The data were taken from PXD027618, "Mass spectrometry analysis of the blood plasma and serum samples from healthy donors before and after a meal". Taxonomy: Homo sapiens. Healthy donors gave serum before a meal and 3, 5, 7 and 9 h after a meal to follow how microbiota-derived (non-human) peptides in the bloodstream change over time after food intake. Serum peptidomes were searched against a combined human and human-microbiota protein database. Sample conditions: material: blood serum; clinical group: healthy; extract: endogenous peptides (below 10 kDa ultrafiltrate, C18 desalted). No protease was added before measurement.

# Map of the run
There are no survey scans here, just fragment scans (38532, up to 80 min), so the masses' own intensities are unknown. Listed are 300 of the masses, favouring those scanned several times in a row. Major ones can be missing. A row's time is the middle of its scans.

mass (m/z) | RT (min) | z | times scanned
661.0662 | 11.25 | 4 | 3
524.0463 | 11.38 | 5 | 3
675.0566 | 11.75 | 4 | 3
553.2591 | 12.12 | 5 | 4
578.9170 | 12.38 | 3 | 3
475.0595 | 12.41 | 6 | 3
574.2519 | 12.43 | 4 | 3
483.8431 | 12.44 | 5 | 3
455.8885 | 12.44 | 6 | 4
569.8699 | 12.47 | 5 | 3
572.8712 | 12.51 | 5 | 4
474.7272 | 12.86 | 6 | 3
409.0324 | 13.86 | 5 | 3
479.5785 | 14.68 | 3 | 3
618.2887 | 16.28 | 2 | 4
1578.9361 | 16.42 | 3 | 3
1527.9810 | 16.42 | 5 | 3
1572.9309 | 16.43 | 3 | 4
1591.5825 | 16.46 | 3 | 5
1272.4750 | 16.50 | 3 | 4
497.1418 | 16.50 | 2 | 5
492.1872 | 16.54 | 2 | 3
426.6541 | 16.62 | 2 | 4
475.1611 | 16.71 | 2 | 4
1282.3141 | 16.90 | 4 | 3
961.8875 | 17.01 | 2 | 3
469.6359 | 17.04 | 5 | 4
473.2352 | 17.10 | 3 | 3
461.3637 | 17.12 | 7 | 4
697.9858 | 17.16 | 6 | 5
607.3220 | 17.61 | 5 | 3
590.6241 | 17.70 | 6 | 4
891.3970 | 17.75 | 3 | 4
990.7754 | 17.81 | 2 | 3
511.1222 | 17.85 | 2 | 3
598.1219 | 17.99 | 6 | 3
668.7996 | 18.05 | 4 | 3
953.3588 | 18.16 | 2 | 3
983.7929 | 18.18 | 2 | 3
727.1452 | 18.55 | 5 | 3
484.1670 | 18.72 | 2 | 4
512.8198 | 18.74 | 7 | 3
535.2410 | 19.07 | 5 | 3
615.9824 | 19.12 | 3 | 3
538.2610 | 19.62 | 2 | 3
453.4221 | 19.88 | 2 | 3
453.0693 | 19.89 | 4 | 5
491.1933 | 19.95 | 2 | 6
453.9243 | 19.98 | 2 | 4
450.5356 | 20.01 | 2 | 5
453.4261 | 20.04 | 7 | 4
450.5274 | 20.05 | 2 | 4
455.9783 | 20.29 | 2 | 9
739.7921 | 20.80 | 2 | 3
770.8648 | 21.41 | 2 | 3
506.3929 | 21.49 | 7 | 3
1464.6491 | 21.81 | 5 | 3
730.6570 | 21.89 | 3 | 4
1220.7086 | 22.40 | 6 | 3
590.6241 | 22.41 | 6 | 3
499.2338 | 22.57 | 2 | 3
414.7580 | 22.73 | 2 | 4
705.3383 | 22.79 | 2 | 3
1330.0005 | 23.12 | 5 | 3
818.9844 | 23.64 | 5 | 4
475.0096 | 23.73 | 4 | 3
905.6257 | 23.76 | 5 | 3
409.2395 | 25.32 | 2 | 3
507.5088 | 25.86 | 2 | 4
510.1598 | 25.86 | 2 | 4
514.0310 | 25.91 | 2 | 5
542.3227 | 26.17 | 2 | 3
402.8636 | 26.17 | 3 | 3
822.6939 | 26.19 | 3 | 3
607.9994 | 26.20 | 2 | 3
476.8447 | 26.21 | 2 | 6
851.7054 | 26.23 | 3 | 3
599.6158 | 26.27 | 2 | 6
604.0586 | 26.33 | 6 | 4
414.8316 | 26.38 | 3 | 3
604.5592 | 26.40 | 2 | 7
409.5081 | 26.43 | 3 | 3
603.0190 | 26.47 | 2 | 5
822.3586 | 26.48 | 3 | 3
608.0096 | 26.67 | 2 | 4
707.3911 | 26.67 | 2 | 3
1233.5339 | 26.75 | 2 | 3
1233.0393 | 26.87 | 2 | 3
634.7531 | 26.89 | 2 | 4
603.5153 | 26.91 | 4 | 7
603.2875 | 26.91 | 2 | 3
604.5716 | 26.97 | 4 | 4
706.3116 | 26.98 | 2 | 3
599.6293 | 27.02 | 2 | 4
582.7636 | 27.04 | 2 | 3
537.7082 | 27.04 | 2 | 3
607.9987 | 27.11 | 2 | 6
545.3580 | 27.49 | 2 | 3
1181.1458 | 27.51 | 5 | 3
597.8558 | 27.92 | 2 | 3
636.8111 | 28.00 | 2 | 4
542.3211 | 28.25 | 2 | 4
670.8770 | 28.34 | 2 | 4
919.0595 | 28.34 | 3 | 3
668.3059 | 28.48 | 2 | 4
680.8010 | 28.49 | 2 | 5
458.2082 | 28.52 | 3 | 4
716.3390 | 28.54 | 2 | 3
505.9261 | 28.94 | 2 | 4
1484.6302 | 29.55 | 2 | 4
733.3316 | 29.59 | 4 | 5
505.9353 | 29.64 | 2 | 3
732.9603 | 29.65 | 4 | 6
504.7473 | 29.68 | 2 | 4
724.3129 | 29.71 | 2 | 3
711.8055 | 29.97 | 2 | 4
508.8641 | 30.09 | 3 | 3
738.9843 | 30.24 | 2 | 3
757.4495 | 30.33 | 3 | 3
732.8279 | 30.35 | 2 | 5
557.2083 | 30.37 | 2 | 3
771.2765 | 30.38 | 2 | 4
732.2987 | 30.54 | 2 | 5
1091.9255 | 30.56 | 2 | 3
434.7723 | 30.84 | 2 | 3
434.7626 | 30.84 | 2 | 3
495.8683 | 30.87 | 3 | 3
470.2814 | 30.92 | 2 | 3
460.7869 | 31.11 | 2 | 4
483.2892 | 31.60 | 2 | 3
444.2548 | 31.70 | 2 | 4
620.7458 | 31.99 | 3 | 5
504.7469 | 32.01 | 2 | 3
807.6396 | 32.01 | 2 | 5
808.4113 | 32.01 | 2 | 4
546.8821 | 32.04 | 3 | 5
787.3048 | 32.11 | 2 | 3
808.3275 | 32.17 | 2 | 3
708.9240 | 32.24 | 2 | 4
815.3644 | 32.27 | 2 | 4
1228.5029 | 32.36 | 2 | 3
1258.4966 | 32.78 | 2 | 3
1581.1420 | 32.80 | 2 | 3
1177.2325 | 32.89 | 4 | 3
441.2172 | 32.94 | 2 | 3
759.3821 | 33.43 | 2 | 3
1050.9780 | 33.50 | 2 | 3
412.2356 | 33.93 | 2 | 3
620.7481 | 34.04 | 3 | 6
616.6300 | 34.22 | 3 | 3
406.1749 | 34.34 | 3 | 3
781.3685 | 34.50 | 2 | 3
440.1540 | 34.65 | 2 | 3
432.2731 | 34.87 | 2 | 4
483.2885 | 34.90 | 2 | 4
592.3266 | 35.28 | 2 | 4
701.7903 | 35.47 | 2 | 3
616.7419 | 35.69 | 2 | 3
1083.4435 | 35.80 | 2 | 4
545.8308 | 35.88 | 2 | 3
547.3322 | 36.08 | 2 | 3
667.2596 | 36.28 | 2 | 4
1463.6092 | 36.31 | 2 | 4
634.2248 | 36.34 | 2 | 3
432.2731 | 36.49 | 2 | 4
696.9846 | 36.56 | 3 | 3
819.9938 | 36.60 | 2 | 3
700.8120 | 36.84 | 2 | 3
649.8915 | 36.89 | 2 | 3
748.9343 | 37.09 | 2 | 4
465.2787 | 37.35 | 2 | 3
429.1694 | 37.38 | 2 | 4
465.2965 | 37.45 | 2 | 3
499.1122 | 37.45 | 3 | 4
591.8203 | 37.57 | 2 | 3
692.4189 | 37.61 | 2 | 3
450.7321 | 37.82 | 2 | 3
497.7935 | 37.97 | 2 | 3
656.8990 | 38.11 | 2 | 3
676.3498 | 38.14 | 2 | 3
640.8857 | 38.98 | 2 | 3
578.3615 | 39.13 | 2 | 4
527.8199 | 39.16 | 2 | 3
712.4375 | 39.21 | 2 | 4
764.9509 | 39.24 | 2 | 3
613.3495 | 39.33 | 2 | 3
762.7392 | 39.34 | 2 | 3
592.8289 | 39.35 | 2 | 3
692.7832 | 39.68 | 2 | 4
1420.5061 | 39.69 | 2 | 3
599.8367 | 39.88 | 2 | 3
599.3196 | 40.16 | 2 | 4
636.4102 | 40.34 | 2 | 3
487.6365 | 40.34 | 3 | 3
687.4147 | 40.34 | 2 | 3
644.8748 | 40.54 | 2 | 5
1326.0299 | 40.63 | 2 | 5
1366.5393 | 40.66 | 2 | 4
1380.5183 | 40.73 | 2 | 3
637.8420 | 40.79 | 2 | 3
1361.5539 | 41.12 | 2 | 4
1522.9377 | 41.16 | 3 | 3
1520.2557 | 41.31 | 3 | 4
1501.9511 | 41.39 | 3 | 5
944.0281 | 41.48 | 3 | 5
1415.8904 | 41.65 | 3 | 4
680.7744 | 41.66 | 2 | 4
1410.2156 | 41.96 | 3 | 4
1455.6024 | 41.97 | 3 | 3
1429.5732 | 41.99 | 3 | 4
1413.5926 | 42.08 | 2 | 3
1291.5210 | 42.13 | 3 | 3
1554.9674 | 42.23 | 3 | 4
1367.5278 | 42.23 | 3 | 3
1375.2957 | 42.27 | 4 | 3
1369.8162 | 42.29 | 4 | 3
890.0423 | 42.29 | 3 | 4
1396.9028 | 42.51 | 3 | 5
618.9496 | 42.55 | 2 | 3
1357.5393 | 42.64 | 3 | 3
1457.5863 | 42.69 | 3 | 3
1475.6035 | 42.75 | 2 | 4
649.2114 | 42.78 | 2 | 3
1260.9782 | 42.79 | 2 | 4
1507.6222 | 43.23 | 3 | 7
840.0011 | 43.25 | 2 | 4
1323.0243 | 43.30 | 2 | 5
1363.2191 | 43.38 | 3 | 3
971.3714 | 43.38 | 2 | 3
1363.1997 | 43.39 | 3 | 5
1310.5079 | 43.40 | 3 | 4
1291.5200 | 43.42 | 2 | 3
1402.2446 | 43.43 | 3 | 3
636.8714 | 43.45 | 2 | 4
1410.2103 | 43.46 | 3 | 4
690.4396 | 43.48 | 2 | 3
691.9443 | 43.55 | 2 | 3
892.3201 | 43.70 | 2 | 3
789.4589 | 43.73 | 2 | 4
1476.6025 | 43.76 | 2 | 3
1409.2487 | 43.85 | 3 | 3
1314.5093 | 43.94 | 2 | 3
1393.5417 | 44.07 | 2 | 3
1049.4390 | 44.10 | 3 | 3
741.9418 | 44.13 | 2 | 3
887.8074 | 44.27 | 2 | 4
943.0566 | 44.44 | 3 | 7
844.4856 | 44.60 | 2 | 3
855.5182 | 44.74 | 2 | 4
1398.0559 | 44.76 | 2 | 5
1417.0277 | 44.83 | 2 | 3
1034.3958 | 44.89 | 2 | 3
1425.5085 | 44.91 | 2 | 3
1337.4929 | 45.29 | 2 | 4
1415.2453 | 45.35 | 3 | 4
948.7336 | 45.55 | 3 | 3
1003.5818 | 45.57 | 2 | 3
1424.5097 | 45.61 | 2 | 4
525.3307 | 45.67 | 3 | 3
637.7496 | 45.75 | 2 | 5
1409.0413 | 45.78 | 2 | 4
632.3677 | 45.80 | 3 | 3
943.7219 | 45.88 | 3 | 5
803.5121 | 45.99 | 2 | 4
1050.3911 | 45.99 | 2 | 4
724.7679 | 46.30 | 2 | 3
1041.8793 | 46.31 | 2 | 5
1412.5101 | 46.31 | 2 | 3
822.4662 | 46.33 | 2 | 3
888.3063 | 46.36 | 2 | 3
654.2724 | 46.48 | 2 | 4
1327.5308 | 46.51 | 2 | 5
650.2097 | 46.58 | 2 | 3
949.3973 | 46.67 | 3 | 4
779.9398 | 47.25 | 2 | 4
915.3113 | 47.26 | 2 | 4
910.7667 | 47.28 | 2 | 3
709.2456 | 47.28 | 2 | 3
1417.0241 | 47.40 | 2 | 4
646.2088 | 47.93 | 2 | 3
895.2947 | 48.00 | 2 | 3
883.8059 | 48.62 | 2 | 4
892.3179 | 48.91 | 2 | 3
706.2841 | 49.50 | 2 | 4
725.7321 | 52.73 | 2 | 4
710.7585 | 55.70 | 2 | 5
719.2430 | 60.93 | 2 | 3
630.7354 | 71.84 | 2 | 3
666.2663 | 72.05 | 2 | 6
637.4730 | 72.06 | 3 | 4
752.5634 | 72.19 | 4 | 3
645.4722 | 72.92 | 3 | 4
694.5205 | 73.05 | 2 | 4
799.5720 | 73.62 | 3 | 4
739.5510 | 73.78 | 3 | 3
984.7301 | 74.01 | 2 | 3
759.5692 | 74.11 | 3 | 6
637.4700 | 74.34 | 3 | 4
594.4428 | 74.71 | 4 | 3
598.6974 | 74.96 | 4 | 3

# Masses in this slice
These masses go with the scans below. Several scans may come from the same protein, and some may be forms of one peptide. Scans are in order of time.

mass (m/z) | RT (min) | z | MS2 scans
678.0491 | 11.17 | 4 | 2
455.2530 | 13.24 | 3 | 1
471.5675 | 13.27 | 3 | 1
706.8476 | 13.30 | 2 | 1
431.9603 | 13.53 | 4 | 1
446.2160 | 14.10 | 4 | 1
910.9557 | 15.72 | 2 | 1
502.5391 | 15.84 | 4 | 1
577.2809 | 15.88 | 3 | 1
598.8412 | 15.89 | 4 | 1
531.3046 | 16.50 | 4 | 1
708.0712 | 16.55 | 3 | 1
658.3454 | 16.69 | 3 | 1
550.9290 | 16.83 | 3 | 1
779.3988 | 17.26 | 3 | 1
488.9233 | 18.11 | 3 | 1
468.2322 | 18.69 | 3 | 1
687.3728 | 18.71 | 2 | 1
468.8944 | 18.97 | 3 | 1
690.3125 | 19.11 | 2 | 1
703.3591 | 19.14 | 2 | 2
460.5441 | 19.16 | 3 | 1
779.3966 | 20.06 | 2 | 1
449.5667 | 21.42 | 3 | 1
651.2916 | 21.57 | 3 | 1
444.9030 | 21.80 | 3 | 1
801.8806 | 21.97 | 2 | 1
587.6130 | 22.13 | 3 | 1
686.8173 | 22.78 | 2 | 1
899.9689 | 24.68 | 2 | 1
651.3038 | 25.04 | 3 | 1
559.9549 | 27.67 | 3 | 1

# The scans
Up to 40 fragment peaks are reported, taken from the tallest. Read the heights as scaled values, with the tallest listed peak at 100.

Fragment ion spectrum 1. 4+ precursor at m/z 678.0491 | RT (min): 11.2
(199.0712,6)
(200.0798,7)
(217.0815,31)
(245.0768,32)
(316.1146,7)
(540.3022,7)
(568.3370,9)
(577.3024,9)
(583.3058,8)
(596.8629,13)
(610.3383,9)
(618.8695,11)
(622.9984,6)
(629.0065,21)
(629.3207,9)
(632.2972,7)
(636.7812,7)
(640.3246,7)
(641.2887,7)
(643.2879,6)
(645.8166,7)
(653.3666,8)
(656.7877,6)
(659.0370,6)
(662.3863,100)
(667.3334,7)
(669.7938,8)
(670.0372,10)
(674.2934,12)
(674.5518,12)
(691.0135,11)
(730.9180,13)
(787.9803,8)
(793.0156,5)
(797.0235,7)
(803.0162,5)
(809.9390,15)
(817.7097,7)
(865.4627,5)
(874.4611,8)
Annotation: none made
First choice: none found

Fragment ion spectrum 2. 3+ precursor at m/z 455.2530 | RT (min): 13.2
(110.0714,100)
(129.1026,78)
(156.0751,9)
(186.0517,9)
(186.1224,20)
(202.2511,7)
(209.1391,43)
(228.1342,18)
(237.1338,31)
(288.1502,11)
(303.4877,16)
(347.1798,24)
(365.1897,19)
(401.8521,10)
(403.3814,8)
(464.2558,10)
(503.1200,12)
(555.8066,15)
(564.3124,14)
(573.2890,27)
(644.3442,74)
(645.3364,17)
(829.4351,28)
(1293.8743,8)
Annotation: imm. H = 110.0714, y6 = 644.3442, a2 = 209.1391, b2 = 237.1338, y8 = 829.4351, y5 = 573.2890, b3-H2O = 347.1798, internal GK = 186.1224, b3 = 365.1897, internal VQ = 228.1342, y11-NH3++ = 555.8066, y11++ = 564.3124, y3 = 288.1502, b4 = 464.2558
First choice: HVQVAGKAERPTA
Conf.: 98%

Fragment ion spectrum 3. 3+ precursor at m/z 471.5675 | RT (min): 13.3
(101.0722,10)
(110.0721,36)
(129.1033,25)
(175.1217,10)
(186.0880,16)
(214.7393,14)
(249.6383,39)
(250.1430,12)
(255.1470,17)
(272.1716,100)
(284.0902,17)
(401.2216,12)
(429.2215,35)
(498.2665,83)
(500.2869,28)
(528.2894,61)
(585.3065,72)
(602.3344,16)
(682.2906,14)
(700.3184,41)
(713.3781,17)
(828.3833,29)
Annotation: y2 = 272.1716, y4 = 498.2665, b6 = 585.3065, b5 = 528.2894, y6 = 700.3184, y4++ = 249.6383, b4 = 429.2215, b8 = 828.3833, b7 = 713.3781, y2-NH3 = 255.1470, internal GQ = 186.0880, y3 = 401.2216, imm. Q = 101.0722, y1 = 175.1217
First choice: NRASVGQDSPEPR
Conf.: 99%

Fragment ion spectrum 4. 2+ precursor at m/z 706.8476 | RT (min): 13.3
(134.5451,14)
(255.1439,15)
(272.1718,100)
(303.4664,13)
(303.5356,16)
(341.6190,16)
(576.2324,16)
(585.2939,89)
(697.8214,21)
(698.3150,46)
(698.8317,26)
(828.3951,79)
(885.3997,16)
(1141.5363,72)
Annotation: y2 = 272.1718, y5 = 585.2939, b8 = 828.3951, b11 = 1141.5363, y8 = 885.3997, y2-NH3 = 255.1439
First choice: NRASVGQDSPEPR
Conf.: 90%

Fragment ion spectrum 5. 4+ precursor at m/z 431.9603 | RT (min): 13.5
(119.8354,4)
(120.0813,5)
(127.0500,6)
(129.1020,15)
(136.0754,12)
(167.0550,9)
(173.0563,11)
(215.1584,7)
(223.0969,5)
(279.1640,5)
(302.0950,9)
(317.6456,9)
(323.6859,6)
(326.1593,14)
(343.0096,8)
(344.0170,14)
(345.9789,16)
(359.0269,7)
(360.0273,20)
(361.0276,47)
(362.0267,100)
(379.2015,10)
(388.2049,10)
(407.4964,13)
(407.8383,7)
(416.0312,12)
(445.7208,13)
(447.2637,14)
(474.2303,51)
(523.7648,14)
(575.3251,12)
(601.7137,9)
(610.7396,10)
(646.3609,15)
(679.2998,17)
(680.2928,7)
Annotation: y9++ = 474.2303, b6 = 679.2998, y6 = 646.3609, y10++ = 523.7648, y4 = 447.2637, y8++ = 445.7208, imm. Y = 136.0754, y5 = 575.3251, y7-H2O++ = 379.2015, y7++ = 388.2049, y6++ = 323.6859, y5-H2O++ = 279.1640
First choice: GQKDSYVGDEAQSKRG
Conf.: 90%

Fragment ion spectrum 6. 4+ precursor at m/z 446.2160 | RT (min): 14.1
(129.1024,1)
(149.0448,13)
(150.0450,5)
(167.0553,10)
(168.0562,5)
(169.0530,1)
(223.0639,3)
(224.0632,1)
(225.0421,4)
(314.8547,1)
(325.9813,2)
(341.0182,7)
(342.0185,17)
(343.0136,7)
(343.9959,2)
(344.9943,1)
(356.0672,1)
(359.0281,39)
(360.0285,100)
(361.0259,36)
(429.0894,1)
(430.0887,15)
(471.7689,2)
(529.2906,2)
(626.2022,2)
Annotation: y9++ = 529.2906, y8++ = 471.7689, b5 = 626.2022, y8+++ = 314.8547
First choice: HEEDDVDVRPARKSE
Conf.: 45%

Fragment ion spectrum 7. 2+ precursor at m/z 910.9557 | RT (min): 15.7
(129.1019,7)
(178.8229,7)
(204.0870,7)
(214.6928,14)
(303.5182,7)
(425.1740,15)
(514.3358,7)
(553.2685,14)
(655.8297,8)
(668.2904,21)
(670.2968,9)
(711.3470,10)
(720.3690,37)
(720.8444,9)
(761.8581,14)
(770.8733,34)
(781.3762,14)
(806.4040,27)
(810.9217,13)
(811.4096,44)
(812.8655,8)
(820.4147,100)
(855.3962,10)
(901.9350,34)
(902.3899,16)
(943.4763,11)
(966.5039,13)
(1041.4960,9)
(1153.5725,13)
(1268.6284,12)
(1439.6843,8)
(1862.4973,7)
Annotation: b15++ = 820.4147, b15-H2O++ = 811.4096, b13++ = 720.3690, b14++ = 770.8733, p-H2O++ = 901.9350, b6 = 668.2904, b4 = 425.1740, b5 = 553.2685, b14-H2O++ = 761.8581, b7 = 781.3762, y14++ = 810.9217, b9 = 966.5039, y11 = 1268.6284, b13-H2O++ = 711.3470, y7 = 855.3962, b12++ = 655.8297, b13 = 1439.6843
First choice: AESHKDLGKKDTETVY
Conf.: 99%

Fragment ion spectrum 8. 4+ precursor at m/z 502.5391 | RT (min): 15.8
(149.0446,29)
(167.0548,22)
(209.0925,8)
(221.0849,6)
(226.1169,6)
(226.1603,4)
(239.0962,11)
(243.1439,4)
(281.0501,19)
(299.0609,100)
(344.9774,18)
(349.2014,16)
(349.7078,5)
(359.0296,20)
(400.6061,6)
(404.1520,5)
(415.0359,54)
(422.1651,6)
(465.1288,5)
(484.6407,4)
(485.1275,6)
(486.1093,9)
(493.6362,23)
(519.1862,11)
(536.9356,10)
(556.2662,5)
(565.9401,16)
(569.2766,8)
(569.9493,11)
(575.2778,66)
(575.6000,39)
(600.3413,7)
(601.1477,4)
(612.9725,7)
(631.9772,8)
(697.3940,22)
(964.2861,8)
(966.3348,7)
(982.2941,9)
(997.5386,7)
Annotation: y6 = 697.3940, y6++ = 349.2014, y5 = 600.3413, b2-NH3 = 226.1169, b2 = 243.1439
First choice: NKPKKPLTSSSAAPQRPIS
Conf.: 60%

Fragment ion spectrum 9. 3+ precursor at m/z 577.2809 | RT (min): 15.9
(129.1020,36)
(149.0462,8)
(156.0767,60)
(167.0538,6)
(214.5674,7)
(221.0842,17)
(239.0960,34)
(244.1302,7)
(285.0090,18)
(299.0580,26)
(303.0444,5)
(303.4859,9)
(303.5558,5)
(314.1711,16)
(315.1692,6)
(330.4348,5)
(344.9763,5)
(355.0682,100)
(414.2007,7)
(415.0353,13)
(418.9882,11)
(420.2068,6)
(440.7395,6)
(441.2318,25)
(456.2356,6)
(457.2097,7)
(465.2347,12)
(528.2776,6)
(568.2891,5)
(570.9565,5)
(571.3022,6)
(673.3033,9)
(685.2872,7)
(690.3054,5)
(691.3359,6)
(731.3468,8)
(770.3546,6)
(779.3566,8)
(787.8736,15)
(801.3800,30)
Annotation: y1 = 156.0767, b7 = 801.3800, b14++ = 787.8736, b8++ = 465.2347, b6 = 673.3033, b14-NH3++ = 779.3566, b13++ = 731.3468, b4 = 457.2097, b8-H2O++ = 456.2356
First choice: NARDESKKTANDMIH
Conf.: 90%

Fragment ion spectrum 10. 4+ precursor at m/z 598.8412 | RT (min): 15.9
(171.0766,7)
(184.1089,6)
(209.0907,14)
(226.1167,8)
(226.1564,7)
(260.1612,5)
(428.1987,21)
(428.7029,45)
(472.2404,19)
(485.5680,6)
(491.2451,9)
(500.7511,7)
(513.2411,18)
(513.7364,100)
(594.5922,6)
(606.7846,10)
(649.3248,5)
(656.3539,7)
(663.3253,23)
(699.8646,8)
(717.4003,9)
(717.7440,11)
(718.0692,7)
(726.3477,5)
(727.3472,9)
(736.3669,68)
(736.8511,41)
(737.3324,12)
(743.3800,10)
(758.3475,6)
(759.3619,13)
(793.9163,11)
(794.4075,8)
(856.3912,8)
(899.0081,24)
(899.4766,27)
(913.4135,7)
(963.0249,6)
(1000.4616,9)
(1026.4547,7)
Annotation: y15++ = 793.9163, y14++ = 743.3800, y4 = 491.2451, y20+++ = 717.4003, y13++ = 699.8646, b2-NH3 = 226.1167, y12++ = 656.3539, p-NH3++++ = 594.5922, y18++ = 963.0249
First choice: NKPKKPLTSSSAAPQRPISTQR
Conf.: 90%

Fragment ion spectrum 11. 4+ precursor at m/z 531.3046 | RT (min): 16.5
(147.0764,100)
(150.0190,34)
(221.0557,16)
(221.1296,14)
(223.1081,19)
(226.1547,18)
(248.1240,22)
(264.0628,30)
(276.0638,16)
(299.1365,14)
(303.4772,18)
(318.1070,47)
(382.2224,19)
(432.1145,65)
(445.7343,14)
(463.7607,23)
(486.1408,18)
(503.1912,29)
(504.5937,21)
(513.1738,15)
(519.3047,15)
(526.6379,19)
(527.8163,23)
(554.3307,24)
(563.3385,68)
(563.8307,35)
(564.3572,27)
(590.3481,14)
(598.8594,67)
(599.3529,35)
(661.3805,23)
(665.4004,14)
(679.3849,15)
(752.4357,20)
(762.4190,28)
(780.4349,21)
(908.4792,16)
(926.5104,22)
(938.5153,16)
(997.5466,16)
Annotation: y1 = 147.0764, b11++ = 563.3385, b12++ = 598.8594, b11-H2O++ = 554.3307, y8++ = 463.7607, b10++ = 527.8163, y8 = 926.5104, y2 = 248.1240, b15+++ = 526.6379, internal PQR = 382.2224, b2 = 226.1547, y8-H2O = 908.4792, y9 = 997.5466, internal PQRPIS = 679.3849, b10-NH3++ = 519.3047, b12-NH3++ = 590.3481
First choice: KPKKPLTSSSAAPQRPISTQ
Conf.: 90%

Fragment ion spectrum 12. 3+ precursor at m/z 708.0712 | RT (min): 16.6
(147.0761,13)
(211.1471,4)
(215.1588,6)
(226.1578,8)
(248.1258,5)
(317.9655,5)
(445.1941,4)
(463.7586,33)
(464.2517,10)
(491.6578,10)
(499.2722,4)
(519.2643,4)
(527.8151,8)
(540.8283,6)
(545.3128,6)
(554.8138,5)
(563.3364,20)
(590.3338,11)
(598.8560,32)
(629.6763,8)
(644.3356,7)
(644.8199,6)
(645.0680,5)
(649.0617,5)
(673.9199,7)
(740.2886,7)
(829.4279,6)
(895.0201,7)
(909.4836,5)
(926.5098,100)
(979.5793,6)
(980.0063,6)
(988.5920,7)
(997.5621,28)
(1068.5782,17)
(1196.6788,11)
The same neutral mass as scan 11, at another charge and at about the same time. Recurring here: that scan's b10++, b11++, b12++, y1, y2, y8, y8++ and y9.
Annotation: y8 = 926.5098, y8++ = 463.7586, b12++ = 598.8560, y9 = 997.5621, b11++ = 563.3364, y10 = 1068.5782, y1 = 147.0761, b12 = 1196.6788, b12-NH3++ = 590.3338, b2 = 226.1578, b10++ = 527.8151, b19-H2O++ = 979.5793, y2 = 248.1258, y8-NH3 = 909.4836, b11-NH3++ = 554.8138, y9++ = 499.2722, internal PL = 211.1471
First choice: KPKKPLTSSSAAPQRPISTQ
Conf.: 90%

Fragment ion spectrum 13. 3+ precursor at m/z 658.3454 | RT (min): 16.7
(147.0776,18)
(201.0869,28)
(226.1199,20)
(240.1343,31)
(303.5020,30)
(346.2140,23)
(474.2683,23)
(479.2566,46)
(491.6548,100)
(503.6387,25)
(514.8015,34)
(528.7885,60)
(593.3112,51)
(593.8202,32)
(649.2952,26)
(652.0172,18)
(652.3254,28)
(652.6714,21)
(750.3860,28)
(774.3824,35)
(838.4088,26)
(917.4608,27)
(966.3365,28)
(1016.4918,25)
Annotation: b9++ = 528.7885, b10++ = 593.3112, b8++ = 479.2566, b12++ = 750.3860, y11++ = 652.3254, y2-NH3 = 201.0869, y7 = 917.4608, y3 = 346.2140, y4 = 474.2683, p-NH3+++ = 652.6714, y1 = 147.0776
First choice: RQKKESEAVEWQQKAQ
Conf.: 90%

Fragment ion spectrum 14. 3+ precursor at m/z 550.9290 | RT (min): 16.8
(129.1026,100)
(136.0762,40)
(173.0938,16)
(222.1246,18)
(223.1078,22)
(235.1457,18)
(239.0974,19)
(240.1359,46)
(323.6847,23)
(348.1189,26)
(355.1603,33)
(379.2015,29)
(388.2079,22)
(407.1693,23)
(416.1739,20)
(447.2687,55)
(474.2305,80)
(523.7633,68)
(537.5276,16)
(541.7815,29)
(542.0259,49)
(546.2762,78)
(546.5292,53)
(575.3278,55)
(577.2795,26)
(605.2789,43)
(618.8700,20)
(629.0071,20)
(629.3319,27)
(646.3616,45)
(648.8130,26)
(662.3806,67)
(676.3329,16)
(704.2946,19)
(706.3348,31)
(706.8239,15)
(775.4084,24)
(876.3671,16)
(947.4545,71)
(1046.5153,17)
Relative to scan 5, the neutral mass is about 74.05 Da lighter. Recurring here: that scan's y4, y5, y6, y6++, y7++, y9++ and y10++.
Annotation: y9++ = 474.2305, y9 = 947.4545, y10++ = 523.7633, y5 = 575.3278, y4 = 447.2687, b2 = 240.1359, y6 = 646.3616, imm. Y = 136.0762, b3 = 355.1603, y13++ = 706.3348, y7-H2O++ = 379.2015, y6-NH3 = 629.3319, y12++ = 648.8130, y7 = 775.4084, y6++ = 323.6847, b2-NH3 = 223.1078, y7++ = 388.2079, b2-H2O = 222.1246, y10 = 1046.5153, b8 = 876.3671
First choice: (pyro)-QKDSYVGDEAQSKRG
Conf.: 99%

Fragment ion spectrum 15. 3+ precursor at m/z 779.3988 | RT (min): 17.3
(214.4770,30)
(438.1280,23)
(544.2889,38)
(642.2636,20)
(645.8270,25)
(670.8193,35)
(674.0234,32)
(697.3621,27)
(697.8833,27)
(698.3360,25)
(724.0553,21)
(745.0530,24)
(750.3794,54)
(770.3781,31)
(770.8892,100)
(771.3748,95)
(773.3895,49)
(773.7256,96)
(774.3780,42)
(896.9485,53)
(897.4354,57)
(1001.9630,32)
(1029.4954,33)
Annotation: p-NH3+++ = 773.7256, b19++ = 896.9485, p-H2O+++ = 773.3895, b6 = 544.2889, b12 = 1029.4954, y7 = 770.3781, y12-NH3++ = 645.8270
First choice: ATASRGASQAGAPQGRVPEARPNS
Conf.: 60%

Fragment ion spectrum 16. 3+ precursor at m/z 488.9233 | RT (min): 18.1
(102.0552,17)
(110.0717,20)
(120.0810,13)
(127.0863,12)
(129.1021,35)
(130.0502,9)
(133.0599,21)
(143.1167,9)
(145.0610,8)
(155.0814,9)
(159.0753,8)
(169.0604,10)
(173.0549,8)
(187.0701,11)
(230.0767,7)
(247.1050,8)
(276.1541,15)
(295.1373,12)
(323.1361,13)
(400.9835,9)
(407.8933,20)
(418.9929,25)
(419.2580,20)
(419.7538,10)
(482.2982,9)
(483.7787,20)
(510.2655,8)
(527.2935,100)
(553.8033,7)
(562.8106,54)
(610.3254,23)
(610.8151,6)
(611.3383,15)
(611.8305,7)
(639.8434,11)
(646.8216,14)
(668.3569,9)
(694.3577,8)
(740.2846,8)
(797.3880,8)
Annotation: y10++ = 527.2935, y11++ = 562.8106, y9++ = 483.7787, y8++ = 419.2580, y12+++ = 407.8933, a1 = 102.0552, y12++ = 611.3383, b4-H2O = 323.1361, internal GP-CO = 127.0863, y13++ = 639.8434, b2 = 187.0701, b2-H2O = 169.0604, y14++ = 668.3569, internal GP = 155.0814, a2 = 159.0753, y11-H2O++ = 553.8033
First choice: EGGPASEGAARPLPR
Conf.: 99%

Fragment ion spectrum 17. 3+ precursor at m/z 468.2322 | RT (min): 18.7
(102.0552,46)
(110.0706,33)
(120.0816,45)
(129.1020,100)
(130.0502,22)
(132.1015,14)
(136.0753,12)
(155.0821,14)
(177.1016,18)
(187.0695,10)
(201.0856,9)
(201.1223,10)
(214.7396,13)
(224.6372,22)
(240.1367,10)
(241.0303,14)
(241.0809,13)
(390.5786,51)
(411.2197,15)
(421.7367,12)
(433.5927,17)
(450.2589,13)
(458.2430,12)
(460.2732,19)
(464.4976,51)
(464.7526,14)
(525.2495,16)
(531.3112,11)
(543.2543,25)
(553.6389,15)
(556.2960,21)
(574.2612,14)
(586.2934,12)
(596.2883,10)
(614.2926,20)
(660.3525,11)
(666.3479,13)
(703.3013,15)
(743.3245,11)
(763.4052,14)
Annotation: a1 = 102.0552, b4 = 543.2543, b5 = 614.2926, y4 = 460.2732, y1 = 132.1015, a5 = 586.2934, y5 = 531.3112, b6 = 743.3245, y6 = 660.3525
First choice: ERQEAEEAKEAL
Conf.: 99%

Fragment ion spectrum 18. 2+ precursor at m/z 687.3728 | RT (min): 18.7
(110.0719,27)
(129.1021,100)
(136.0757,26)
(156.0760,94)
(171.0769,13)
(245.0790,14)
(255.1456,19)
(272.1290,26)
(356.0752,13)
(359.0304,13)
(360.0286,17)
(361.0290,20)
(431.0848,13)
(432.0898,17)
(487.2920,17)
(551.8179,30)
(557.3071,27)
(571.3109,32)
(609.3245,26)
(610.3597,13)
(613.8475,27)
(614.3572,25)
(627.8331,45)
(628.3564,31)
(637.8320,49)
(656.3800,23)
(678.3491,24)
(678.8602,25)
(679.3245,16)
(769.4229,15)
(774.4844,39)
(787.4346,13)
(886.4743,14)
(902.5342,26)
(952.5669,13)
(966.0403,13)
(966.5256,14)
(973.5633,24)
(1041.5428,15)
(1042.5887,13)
Annotation: a2 = 129.1021, y12++ = 637.8320, b12++ = 627.8331, y7 = 774.4844, b11++ = 571.3109, y10++ = 551.8179, b3 = 272.1290, y8 = 902.5342, y11++ = 609.3245, p-NH3++ = 678.8602, y9 = 973.5633, y9++ = 487.2920
First choice: VGDEAQSKRGILT
Conf.: 99%

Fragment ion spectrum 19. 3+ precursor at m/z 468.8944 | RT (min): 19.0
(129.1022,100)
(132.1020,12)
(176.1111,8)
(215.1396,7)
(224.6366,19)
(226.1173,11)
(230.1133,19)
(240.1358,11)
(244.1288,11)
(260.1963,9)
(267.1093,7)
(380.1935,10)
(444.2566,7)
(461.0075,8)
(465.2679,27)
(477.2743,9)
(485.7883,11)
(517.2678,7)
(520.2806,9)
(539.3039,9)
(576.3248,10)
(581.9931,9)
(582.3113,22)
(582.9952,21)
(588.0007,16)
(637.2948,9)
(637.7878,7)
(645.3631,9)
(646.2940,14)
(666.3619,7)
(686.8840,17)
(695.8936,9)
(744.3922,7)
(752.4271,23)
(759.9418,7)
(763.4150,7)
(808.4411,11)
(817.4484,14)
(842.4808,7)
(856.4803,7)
Annotation: y2 = 230.1133, b6 = 646.2940
First choice: TVSETQLLCEAPN
Conf.: 25%

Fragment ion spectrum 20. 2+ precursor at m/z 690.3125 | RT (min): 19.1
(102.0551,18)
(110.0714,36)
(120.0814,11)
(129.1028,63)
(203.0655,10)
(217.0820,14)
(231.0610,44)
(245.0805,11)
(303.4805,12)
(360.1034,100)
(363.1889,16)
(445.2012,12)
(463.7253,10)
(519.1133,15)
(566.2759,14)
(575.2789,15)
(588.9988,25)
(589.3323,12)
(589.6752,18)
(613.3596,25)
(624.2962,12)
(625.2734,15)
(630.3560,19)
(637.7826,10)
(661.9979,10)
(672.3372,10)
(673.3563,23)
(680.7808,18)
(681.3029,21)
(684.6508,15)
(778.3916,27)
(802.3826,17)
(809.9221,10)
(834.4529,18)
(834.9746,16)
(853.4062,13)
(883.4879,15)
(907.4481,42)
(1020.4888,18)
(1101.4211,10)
Annotation: b3 = 360.1034, b2 = 231.0610, y8 = 907.4481, y7 = 778.3916, y6-H2O = 673.3563, p-H2O++ = 681.3029, imm. E = 102.0551, y3 = 363.1889, y10++ = 575.2789, y10-H2O++ = 566.2759, y2-H2O = 217.0820, y11-NH3++ = 624.2962, b11++ = 637.7826, a2 = 203.0655
First choice: DDEIESEAKKES
Conf.: 99%

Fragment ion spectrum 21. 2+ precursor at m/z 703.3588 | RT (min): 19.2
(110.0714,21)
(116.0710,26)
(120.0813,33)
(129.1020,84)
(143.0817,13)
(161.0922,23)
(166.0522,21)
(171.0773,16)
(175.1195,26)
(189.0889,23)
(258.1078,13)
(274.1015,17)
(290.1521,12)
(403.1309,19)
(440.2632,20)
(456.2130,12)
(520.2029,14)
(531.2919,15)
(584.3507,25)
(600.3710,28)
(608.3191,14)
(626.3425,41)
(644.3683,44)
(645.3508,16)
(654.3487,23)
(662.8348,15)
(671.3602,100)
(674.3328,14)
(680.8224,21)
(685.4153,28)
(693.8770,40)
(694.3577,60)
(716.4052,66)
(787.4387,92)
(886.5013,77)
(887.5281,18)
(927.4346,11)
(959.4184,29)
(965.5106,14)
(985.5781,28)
Annotation: p-CH4SO++ = 671.3602, y7 = 787.4387, y8 = 886.5013, y6 = 716.4052, p-H2O++ = 694.3577, y9 = 985.5781, y1 = 175.1195, b4-H2O = 403.1309, b3 = 274.1015, y4 = 531.2919, b5 = 520.2029
First choice: GSEM(ox)VVAGKLQDR
Conf.: 99%

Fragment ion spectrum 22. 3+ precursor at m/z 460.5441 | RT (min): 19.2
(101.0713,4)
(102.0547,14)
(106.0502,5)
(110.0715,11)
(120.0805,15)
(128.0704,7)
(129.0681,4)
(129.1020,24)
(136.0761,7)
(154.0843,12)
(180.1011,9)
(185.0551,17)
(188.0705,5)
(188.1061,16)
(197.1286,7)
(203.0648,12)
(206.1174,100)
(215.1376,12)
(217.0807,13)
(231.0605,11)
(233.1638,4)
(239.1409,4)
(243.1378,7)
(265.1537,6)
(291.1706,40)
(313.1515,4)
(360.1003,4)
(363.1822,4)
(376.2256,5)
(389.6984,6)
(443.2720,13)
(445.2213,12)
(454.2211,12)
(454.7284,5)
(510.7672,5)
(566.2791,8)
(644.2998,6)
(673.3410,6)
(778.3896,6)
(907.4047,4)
The same neutral mass as scan 20, in a different charge state and at about the same time. Recurring here: scan 20's b2, b3, y3 and y7.
Annotation: imm. E = 102.0547, y2-H2O = 217.0807, y8++ = 454.2211, a2 = 203.0648, y8-H2O++ = 445.2213, b2 = 231.0605, y10-H2O++ = 566.2791, y7++ = 389.6984, y7 = 778.3896, y6-H2O = 673.3410, y1 = 106.0502, y9++ = 510.7672, b3 = 360.1003, y3 = 363.1822
First choice: DDEIESEAKKES
Conf.: 99%

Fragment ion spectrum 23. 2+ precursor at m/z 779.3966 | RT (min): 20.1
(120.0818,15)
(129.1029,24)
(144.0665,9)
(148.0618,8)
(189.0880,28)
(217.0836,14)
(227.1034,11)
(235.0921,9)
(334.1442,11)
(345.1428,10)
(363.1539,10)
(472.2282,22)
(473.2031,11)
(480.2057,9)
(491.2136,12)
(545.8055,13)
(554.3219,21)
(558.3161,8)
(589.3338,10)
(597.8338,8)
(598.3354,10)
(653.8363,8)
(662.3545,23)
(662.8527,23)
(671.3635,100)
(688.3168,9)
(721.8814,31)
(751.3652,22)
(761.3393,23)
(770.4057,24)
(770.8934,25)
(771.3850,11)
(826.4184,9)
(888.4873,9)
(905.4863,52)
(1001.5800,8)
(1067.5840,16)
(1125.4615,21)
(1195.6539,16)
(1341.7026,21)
Annotation: y11++ = 671.3635, y12++ = 721.8814, a2 = 189.0880, p-NH3++ = 770.8934, p-H2O++ = 770.4057, y11-NH3++ = 662.8527, b11++ = 662.3545, y11 = 1341.7026, b9 = 1067.5840, b10 = 1195.6539, b2 = 217.0836, y4 = 491.2136, internal PE = 227.1034, y4-H2O = 473.2031, y3-H2O = 345.1428, b10++ = 598.3354, b10-H2O++ = 589.3338, y3 = 363.1539, y2 = 235.0921, b7 = 826.4184, y7 = 888.4873, y9++ = 558.3161, b11-NH3++ = 653.8363, y1 = 148.0618, y8 = 1001.5800
First choice: DTPENLRLKQQSE
Conf.: 99%

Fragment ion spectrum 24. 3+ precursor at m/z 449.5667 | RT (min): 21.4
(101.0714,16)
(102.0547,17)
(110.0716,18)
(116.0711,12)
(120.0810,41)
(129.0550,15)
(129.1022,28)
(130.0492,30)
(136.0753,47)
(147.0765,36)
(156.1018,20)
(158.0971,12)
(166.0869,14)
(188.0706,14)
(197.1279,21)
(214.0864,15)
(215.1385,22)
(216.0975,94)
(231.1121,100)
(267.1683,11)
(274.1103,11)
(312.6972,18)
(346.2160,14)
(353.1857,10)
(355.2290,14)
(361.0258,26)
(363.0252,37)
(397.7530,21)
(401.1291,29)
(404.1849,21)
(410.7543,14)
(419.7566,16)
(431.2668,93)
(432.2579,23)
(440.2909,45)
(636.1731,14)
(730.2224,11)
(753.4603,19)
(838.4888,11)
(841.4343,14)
Annotation: imm. Y = 136.0753, y1 = 147.0765, y1-NH3 = 130.0492, imm. H = 110.0716, imm. Q = 101.0714, b8 = 841.4343
First choice: PHHIPTSAPVYQ
Conf.: 60%

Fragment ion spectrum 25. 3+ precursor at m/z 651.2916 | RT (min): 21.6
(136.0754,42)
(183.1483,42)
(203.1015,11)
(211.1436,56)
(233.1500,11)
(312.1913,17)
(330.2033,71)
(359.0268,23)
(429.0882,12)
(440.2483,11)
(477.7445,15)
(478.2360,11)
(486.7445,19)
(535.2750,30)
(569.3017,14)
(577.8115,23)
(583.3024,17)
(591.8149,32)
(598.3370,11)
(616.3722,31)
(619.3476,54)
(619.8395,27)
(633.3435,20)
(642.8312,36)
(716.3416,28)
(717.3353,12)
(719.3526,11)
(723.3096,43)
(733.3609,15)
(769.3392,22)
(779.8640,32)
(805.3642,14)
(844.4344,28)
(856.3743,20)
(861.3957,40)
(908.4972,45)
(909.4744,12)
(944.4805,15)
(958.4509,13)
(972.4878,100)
Annotation: y13++ = 723.3096, imm. Y = 136.0754, y15++ = 861.3957, y14++ = 779.8640, y6 = 769.3392, y7 = 856.3743, b6-NH3 = 733.3609, a2 = 203.1015
First choice: ETYLSRGDSSSSQRTDY
Conf.: 90%

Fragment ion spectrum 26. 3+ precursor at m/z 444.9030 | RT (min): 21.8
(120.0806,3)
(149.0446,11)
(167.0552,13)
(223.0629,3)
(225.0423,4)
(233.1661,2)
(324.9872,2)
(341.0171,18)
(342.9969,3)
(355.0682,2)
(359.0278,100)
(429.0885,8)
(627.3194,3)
Annotation: none made
First choice: SEMVVAGKLQDR
Conf.: 60%

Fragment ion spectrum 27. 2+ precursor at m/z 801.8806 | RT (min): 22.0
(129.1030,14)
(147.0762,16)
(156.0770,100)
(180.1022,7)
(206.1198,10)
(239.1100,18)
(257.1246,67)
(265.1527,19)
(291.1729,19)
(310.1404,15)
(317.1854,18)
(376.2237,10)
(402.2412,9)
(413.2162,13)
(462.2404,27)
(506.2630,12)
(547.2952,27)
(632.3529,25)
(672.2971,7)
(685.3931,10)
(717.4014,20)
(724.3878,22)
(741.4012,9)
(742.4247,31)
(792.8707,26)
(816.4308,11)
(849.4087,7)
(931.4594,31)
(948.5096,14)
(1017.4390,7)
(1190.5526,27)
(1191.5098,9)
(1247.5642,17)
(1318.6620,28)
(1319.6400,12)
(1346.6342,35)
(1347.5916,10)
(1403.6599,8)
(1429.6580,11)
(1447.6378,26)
Annotation: y1 = 156.0770, y2 = 257.1246, b14 = 1346.6342, b9 = 931.4594, b12 = 1190.5526, p-H2O++ = 792.8707, y2-H2O = 239.1100, b13 = 1247.5642, y4 = 413.2162, b8 = 816.4308, b15-H2O = 1429.6580, b7 = 685.3931, y7 = 672.2971, y10 = 1017.4390
First choice: GRTTGIVMDSGDGVTH
Conf.: 99%

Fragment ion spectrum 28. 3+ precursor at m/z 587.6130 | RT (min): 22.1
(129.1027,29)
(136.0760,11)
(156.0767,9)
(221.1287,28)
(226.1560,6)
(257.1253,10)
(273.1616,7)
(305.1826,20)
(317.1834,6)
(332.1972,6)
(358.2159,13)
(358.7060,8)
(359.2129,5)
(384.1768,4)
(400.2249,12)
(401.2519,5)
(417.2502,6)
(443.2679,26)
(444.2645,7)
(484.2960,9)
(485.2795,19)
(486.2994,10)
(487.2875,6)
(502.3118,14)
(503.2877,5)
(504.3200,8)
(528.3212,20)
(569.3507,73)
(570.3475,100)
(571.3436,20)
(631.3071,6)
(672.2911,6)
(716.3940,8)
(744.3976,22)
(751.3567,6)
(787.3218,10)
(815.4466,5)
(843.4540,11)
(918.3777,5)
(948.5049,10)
Compared with scan 27, the neutral mass is about 158.07 Da heavier. Shared peaks include scan 27's y1, y2 and y7. Shifted by that mass: that scan's b7 to 843.4540 (b9 here).
Annotation: b8 = 744.3976, b9 = 843.4540, y2 = 257.1253, y8 = 787.3218, y1 = 156.0767, b7 = 631.3071, y7 = 672.2911, y9 = 918.3777
First choice: ASGRTTGIVMDSGDGVTH
Conf.: 90%

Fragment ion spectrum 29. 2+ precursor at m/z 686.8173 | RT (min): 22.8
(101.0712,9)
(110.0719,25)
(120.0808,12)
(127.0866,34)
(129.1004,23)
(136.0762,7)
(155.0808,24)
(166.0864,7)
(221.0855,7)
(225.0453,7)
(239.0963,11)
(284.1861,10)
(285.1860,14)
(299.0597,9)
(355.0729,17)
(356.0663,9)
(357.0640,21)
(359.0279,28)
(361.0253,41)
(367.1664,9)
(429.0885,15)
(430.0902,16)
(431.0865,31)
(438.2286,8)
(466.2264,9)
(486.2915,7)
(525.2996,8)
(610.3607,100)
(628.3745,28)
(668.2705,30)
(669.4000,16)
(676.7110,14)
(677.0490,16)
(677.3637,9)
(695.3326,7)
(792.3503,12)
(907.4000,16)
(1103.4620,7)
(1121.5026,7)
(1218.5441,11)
Annotation: a2 = 127.0866, imm. H = 110.0719, b2 = 155.0808, y8 = 907.4000, y7-H2O = 792.3503, y11 = 1218.5441, b5 = 466.2264, b4 = 367.1664, y10 = 1121.5026, y6 = 695.3326, imm. Y = 136.0762
First choice: GPPDVPDHAAYHP
Conf.: 90%

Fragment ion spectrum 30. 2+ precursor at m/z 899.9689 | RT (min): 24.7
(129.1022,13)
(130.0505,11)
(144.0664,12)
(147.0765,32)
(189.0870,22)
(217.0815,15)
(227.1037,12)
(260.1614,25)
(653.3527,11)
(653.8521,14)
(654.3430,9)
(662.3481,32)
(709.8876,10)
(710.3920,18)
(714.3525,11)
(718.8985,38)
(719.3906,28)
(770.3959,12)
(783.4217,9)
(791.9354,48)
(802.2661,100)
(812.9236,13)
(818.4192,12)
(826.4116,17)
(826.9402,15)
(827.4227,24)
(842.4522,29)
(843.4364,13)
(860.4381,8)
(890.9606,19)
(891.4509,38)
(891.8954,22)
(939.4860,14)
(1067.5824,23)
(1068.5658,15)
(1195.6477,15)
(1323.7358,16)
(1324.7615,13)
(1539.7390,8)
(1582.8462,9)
Compared with scan 23, the neutral mass is about 241.14 Da heavier. Shared peaks include that scan's b2, b7, b9, b10 and b11++. Moved by the same mass, divided by the ion's charge: that scan's y11 to 1582.8462 (y13 here), y11++ to 791.9354 (y13++ here), y12++ to 842.4522 (y14++ here).
Annotation: y13++ = 791.9354, p-NH3++ = 891.4509, b11++ = 662.3481, y1 = 147.0765, y14++ = 842.4522, y2 = 260.1614, b9 = 1067.5824, a2 = 189.0870, p-H2O++ = 890.9606, b7 = 826.4116, b2 = 217.0815, b14++ = 826.9402, b10 = 1195.6477, b11-NH3++ = 653.8521, b8 = 939.4860, y7-NH3 = 843.4364, internal PE = 227.1037, b13++ = 770.3959, b14-NH3++ = 818.4192, y1-NH3 = 130.0505, y6-H2O = 714.3525, b11-H2O++ = 653.3527, y13-NH3++ = 783.4217, y13 = 1582.8462, y7 = 860.4381
First choice: DTPENLRLKQQSELQ
Conf.: 99%

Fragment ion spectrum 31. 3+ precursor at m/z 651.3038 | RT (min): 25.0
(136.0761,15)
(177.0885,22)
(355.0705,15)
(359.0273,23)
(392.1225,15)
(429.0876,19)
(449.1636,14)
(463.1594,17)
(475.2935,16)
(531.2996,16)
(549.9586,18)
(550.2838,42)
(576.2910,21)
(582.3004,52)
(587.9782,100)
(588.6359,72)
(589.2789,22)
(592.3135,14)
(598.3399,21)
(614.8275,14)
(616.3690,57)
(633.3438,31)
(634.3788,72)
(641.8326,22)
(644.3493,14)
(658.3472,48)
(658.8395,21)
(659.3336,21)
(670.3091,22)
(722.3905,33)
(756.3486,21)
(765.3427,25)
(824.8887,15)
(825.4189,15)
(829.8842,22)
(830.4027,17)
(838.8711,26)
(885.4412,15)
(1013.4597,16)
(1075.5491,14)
Annotation: b14++ = 838.8711, b13++ = 765.3427, b14-H2O++ = 829.8842, y2 = 177.0885, b6 = 756.3486, b8 = 1013.4597
First choice: QDLQRDEQKDASDFVAS
Conf.: 90%

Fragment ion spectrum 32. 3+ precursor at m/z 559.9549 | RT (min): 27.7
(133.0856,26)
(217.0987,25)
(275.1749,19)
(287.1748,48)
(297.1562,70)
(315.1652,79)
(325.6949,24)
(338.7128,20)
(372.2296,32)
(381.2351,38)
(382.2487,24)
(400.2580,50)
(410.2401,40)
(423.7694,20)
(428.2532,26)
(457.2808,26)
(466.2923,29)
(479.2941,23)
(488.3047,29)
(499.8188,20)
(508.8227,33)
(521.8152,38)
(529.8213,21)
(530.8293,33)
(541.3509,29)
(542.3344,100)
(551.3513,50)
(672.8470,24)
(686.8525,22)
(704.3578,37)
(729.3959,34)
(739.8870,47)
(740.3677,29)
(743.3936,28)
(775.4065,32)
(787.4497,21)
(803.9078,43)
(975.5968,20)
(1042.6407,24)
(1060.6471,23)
Annotation: y14++ = 739.8870, y16++ = 803.9078, y13++ = 704.3578, y15++ = 775.4065, b15++ = 743.3936, b14++ = 686.8525
First choice: AGAAGSRMNFRPGVLSS
Conf.: 90%

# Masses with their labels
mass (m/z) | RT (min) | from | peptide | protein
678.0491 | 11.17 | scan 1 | not assigned | -
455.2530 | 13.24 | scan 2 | HVQVAGKAERPTA | ARHGAP6
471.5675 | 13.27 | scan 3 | NRASVGQDSPEPR | PLXDC2
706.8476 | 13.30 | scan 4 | NRASVGQDSPEPR | PLXDC2
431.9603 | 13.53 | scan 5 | GQKDSYVGDEAQSKRG | ACTG1 (or a close relative)
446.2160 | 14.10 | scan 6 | HEEDDVDVRPARKSE (only a guess) | NEXN, if the peptide is right
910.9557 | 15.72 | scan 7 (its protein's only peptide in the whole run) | AESHKDLGKKDTETVY | PECAM1 (rests on one peptide)
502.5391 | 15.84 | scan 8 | NKPKKPLTSSSAAPQRPIS (uncertain) | MAPRE1, if the peptide is right
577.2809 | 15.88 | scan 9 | NARDESKKTANDMIH | MSN
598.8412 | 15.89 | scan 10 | NKPKKPLTSSSAAPQRPISTQR | MAPRE1
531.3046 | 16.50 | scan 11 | KPKKPLTSSSAAPQRPISTQ | MAPRE1
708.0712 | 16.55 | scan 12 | KPKKPLTSSSAAPQRPISTQ | MAPRE1
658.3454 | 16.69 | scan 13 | RQKKESEAVEWQQKAQ | MSN
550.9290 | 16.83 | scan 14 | (pyro)-QKDSYVGDEAQSKRG | ACTG1 (or a close relative)
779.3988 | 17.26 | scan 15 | ATASRGASQAGAPQGRVPEARPNS (uncertain) | GSN, if the peptide is right
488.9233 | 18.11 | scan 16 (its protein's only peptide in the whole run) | EGGPASEGAARPLPR | CSF1 (rests on one peptide)
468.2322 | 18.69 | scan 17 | ERQEAEEAKEAL | MSN
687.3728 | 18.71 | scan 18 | VGDEAQSKRGILT | ACTG1 (or a close relative)
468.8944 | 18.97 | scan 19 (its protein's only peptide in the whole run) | TVSETQLLCEAPN (only a guess) | PLXNA1, if the peptide is right (rests on one peptide)
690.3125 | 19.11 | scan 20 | DDEIESEAKKES | NEXN
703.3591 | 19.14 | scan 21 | GSEM(ox)VVAGKLQDR | ITIH4
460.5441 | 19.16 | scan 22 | DDEIESEAKKES | NEXN
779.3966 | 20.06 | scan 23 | DTPENLRLKQQSE | LASP1
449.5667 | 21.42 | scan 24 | PHHIPTSAPVYQ (uncertain) | LASP1, if the peptide is right
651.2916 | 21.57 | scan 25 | ETYLSRGDSSSSQRTDY | MMRN1
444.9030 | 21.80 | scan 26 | SEMVVAGKLQDR (uncertain) | ITIH4, if the peptide is right
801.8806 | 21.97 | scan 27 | GRTTGIVMDSGDGVTH | ACTG1 (or a close relative)
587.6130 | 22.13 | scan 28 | ASGRTTGIVMDSGDGVTH | ACTG1 (or a close relative)
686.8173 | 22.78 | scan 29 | GPPDVPDHAAYHP | ITIH4
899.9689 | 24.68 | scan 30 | DTPENLRLKQQSELQ | LASP1
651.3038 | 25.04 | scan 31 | QDLQRDEQKDASDFVAS | ARHGAP6
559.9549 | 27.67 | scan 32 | AGAAGSRMNFRPGVLSS | ITIH4

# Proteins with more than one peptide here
- Scans 2 and 31: 2 peptides of Rho GTPase-activating protein 6 (ARHGAP6, O43182). These scans cover residues 298-314 and 823-835 of its 974 residues.
- Scans 5, 14, 18, 27 and 28: 5 peptides of Actin, cytoplasmic 2 (ACTG1, P63261). These scans cover residues 48-66 and 144-161 of its 375 residues. Each could also come from a close relative.
- Scans 9, 13 and 17: 3 peptides of Moesin (MSN, P26038). These scans cover residues 392-403, 435-450 and 531-545 of its 577 residues.
- Scans 10, 11 and 12: 2 peptides of Microtubule-associated protein RP/EB family member 1 (MAPRE1, Q15691). These scans cover residues 147-168 of its 268 residues. Scan 8 may belong here too.
- Scans 21, 29 and 32: 3 peptides of Inter-alpha-trypsin inhibitor heavy chain H4 (ITIH4, Q14624). These scans cover residues 488-500, 651-667 and 674-686 of its 930 residues. Scan 26 may belong here too.
- Scans 23 and 30: 2 peptides of LIM and SH3 domain protein 1 (LASP1, Q14847). These scans cover residues 67-81 of its 261 residues. Scan 24 may belong here too.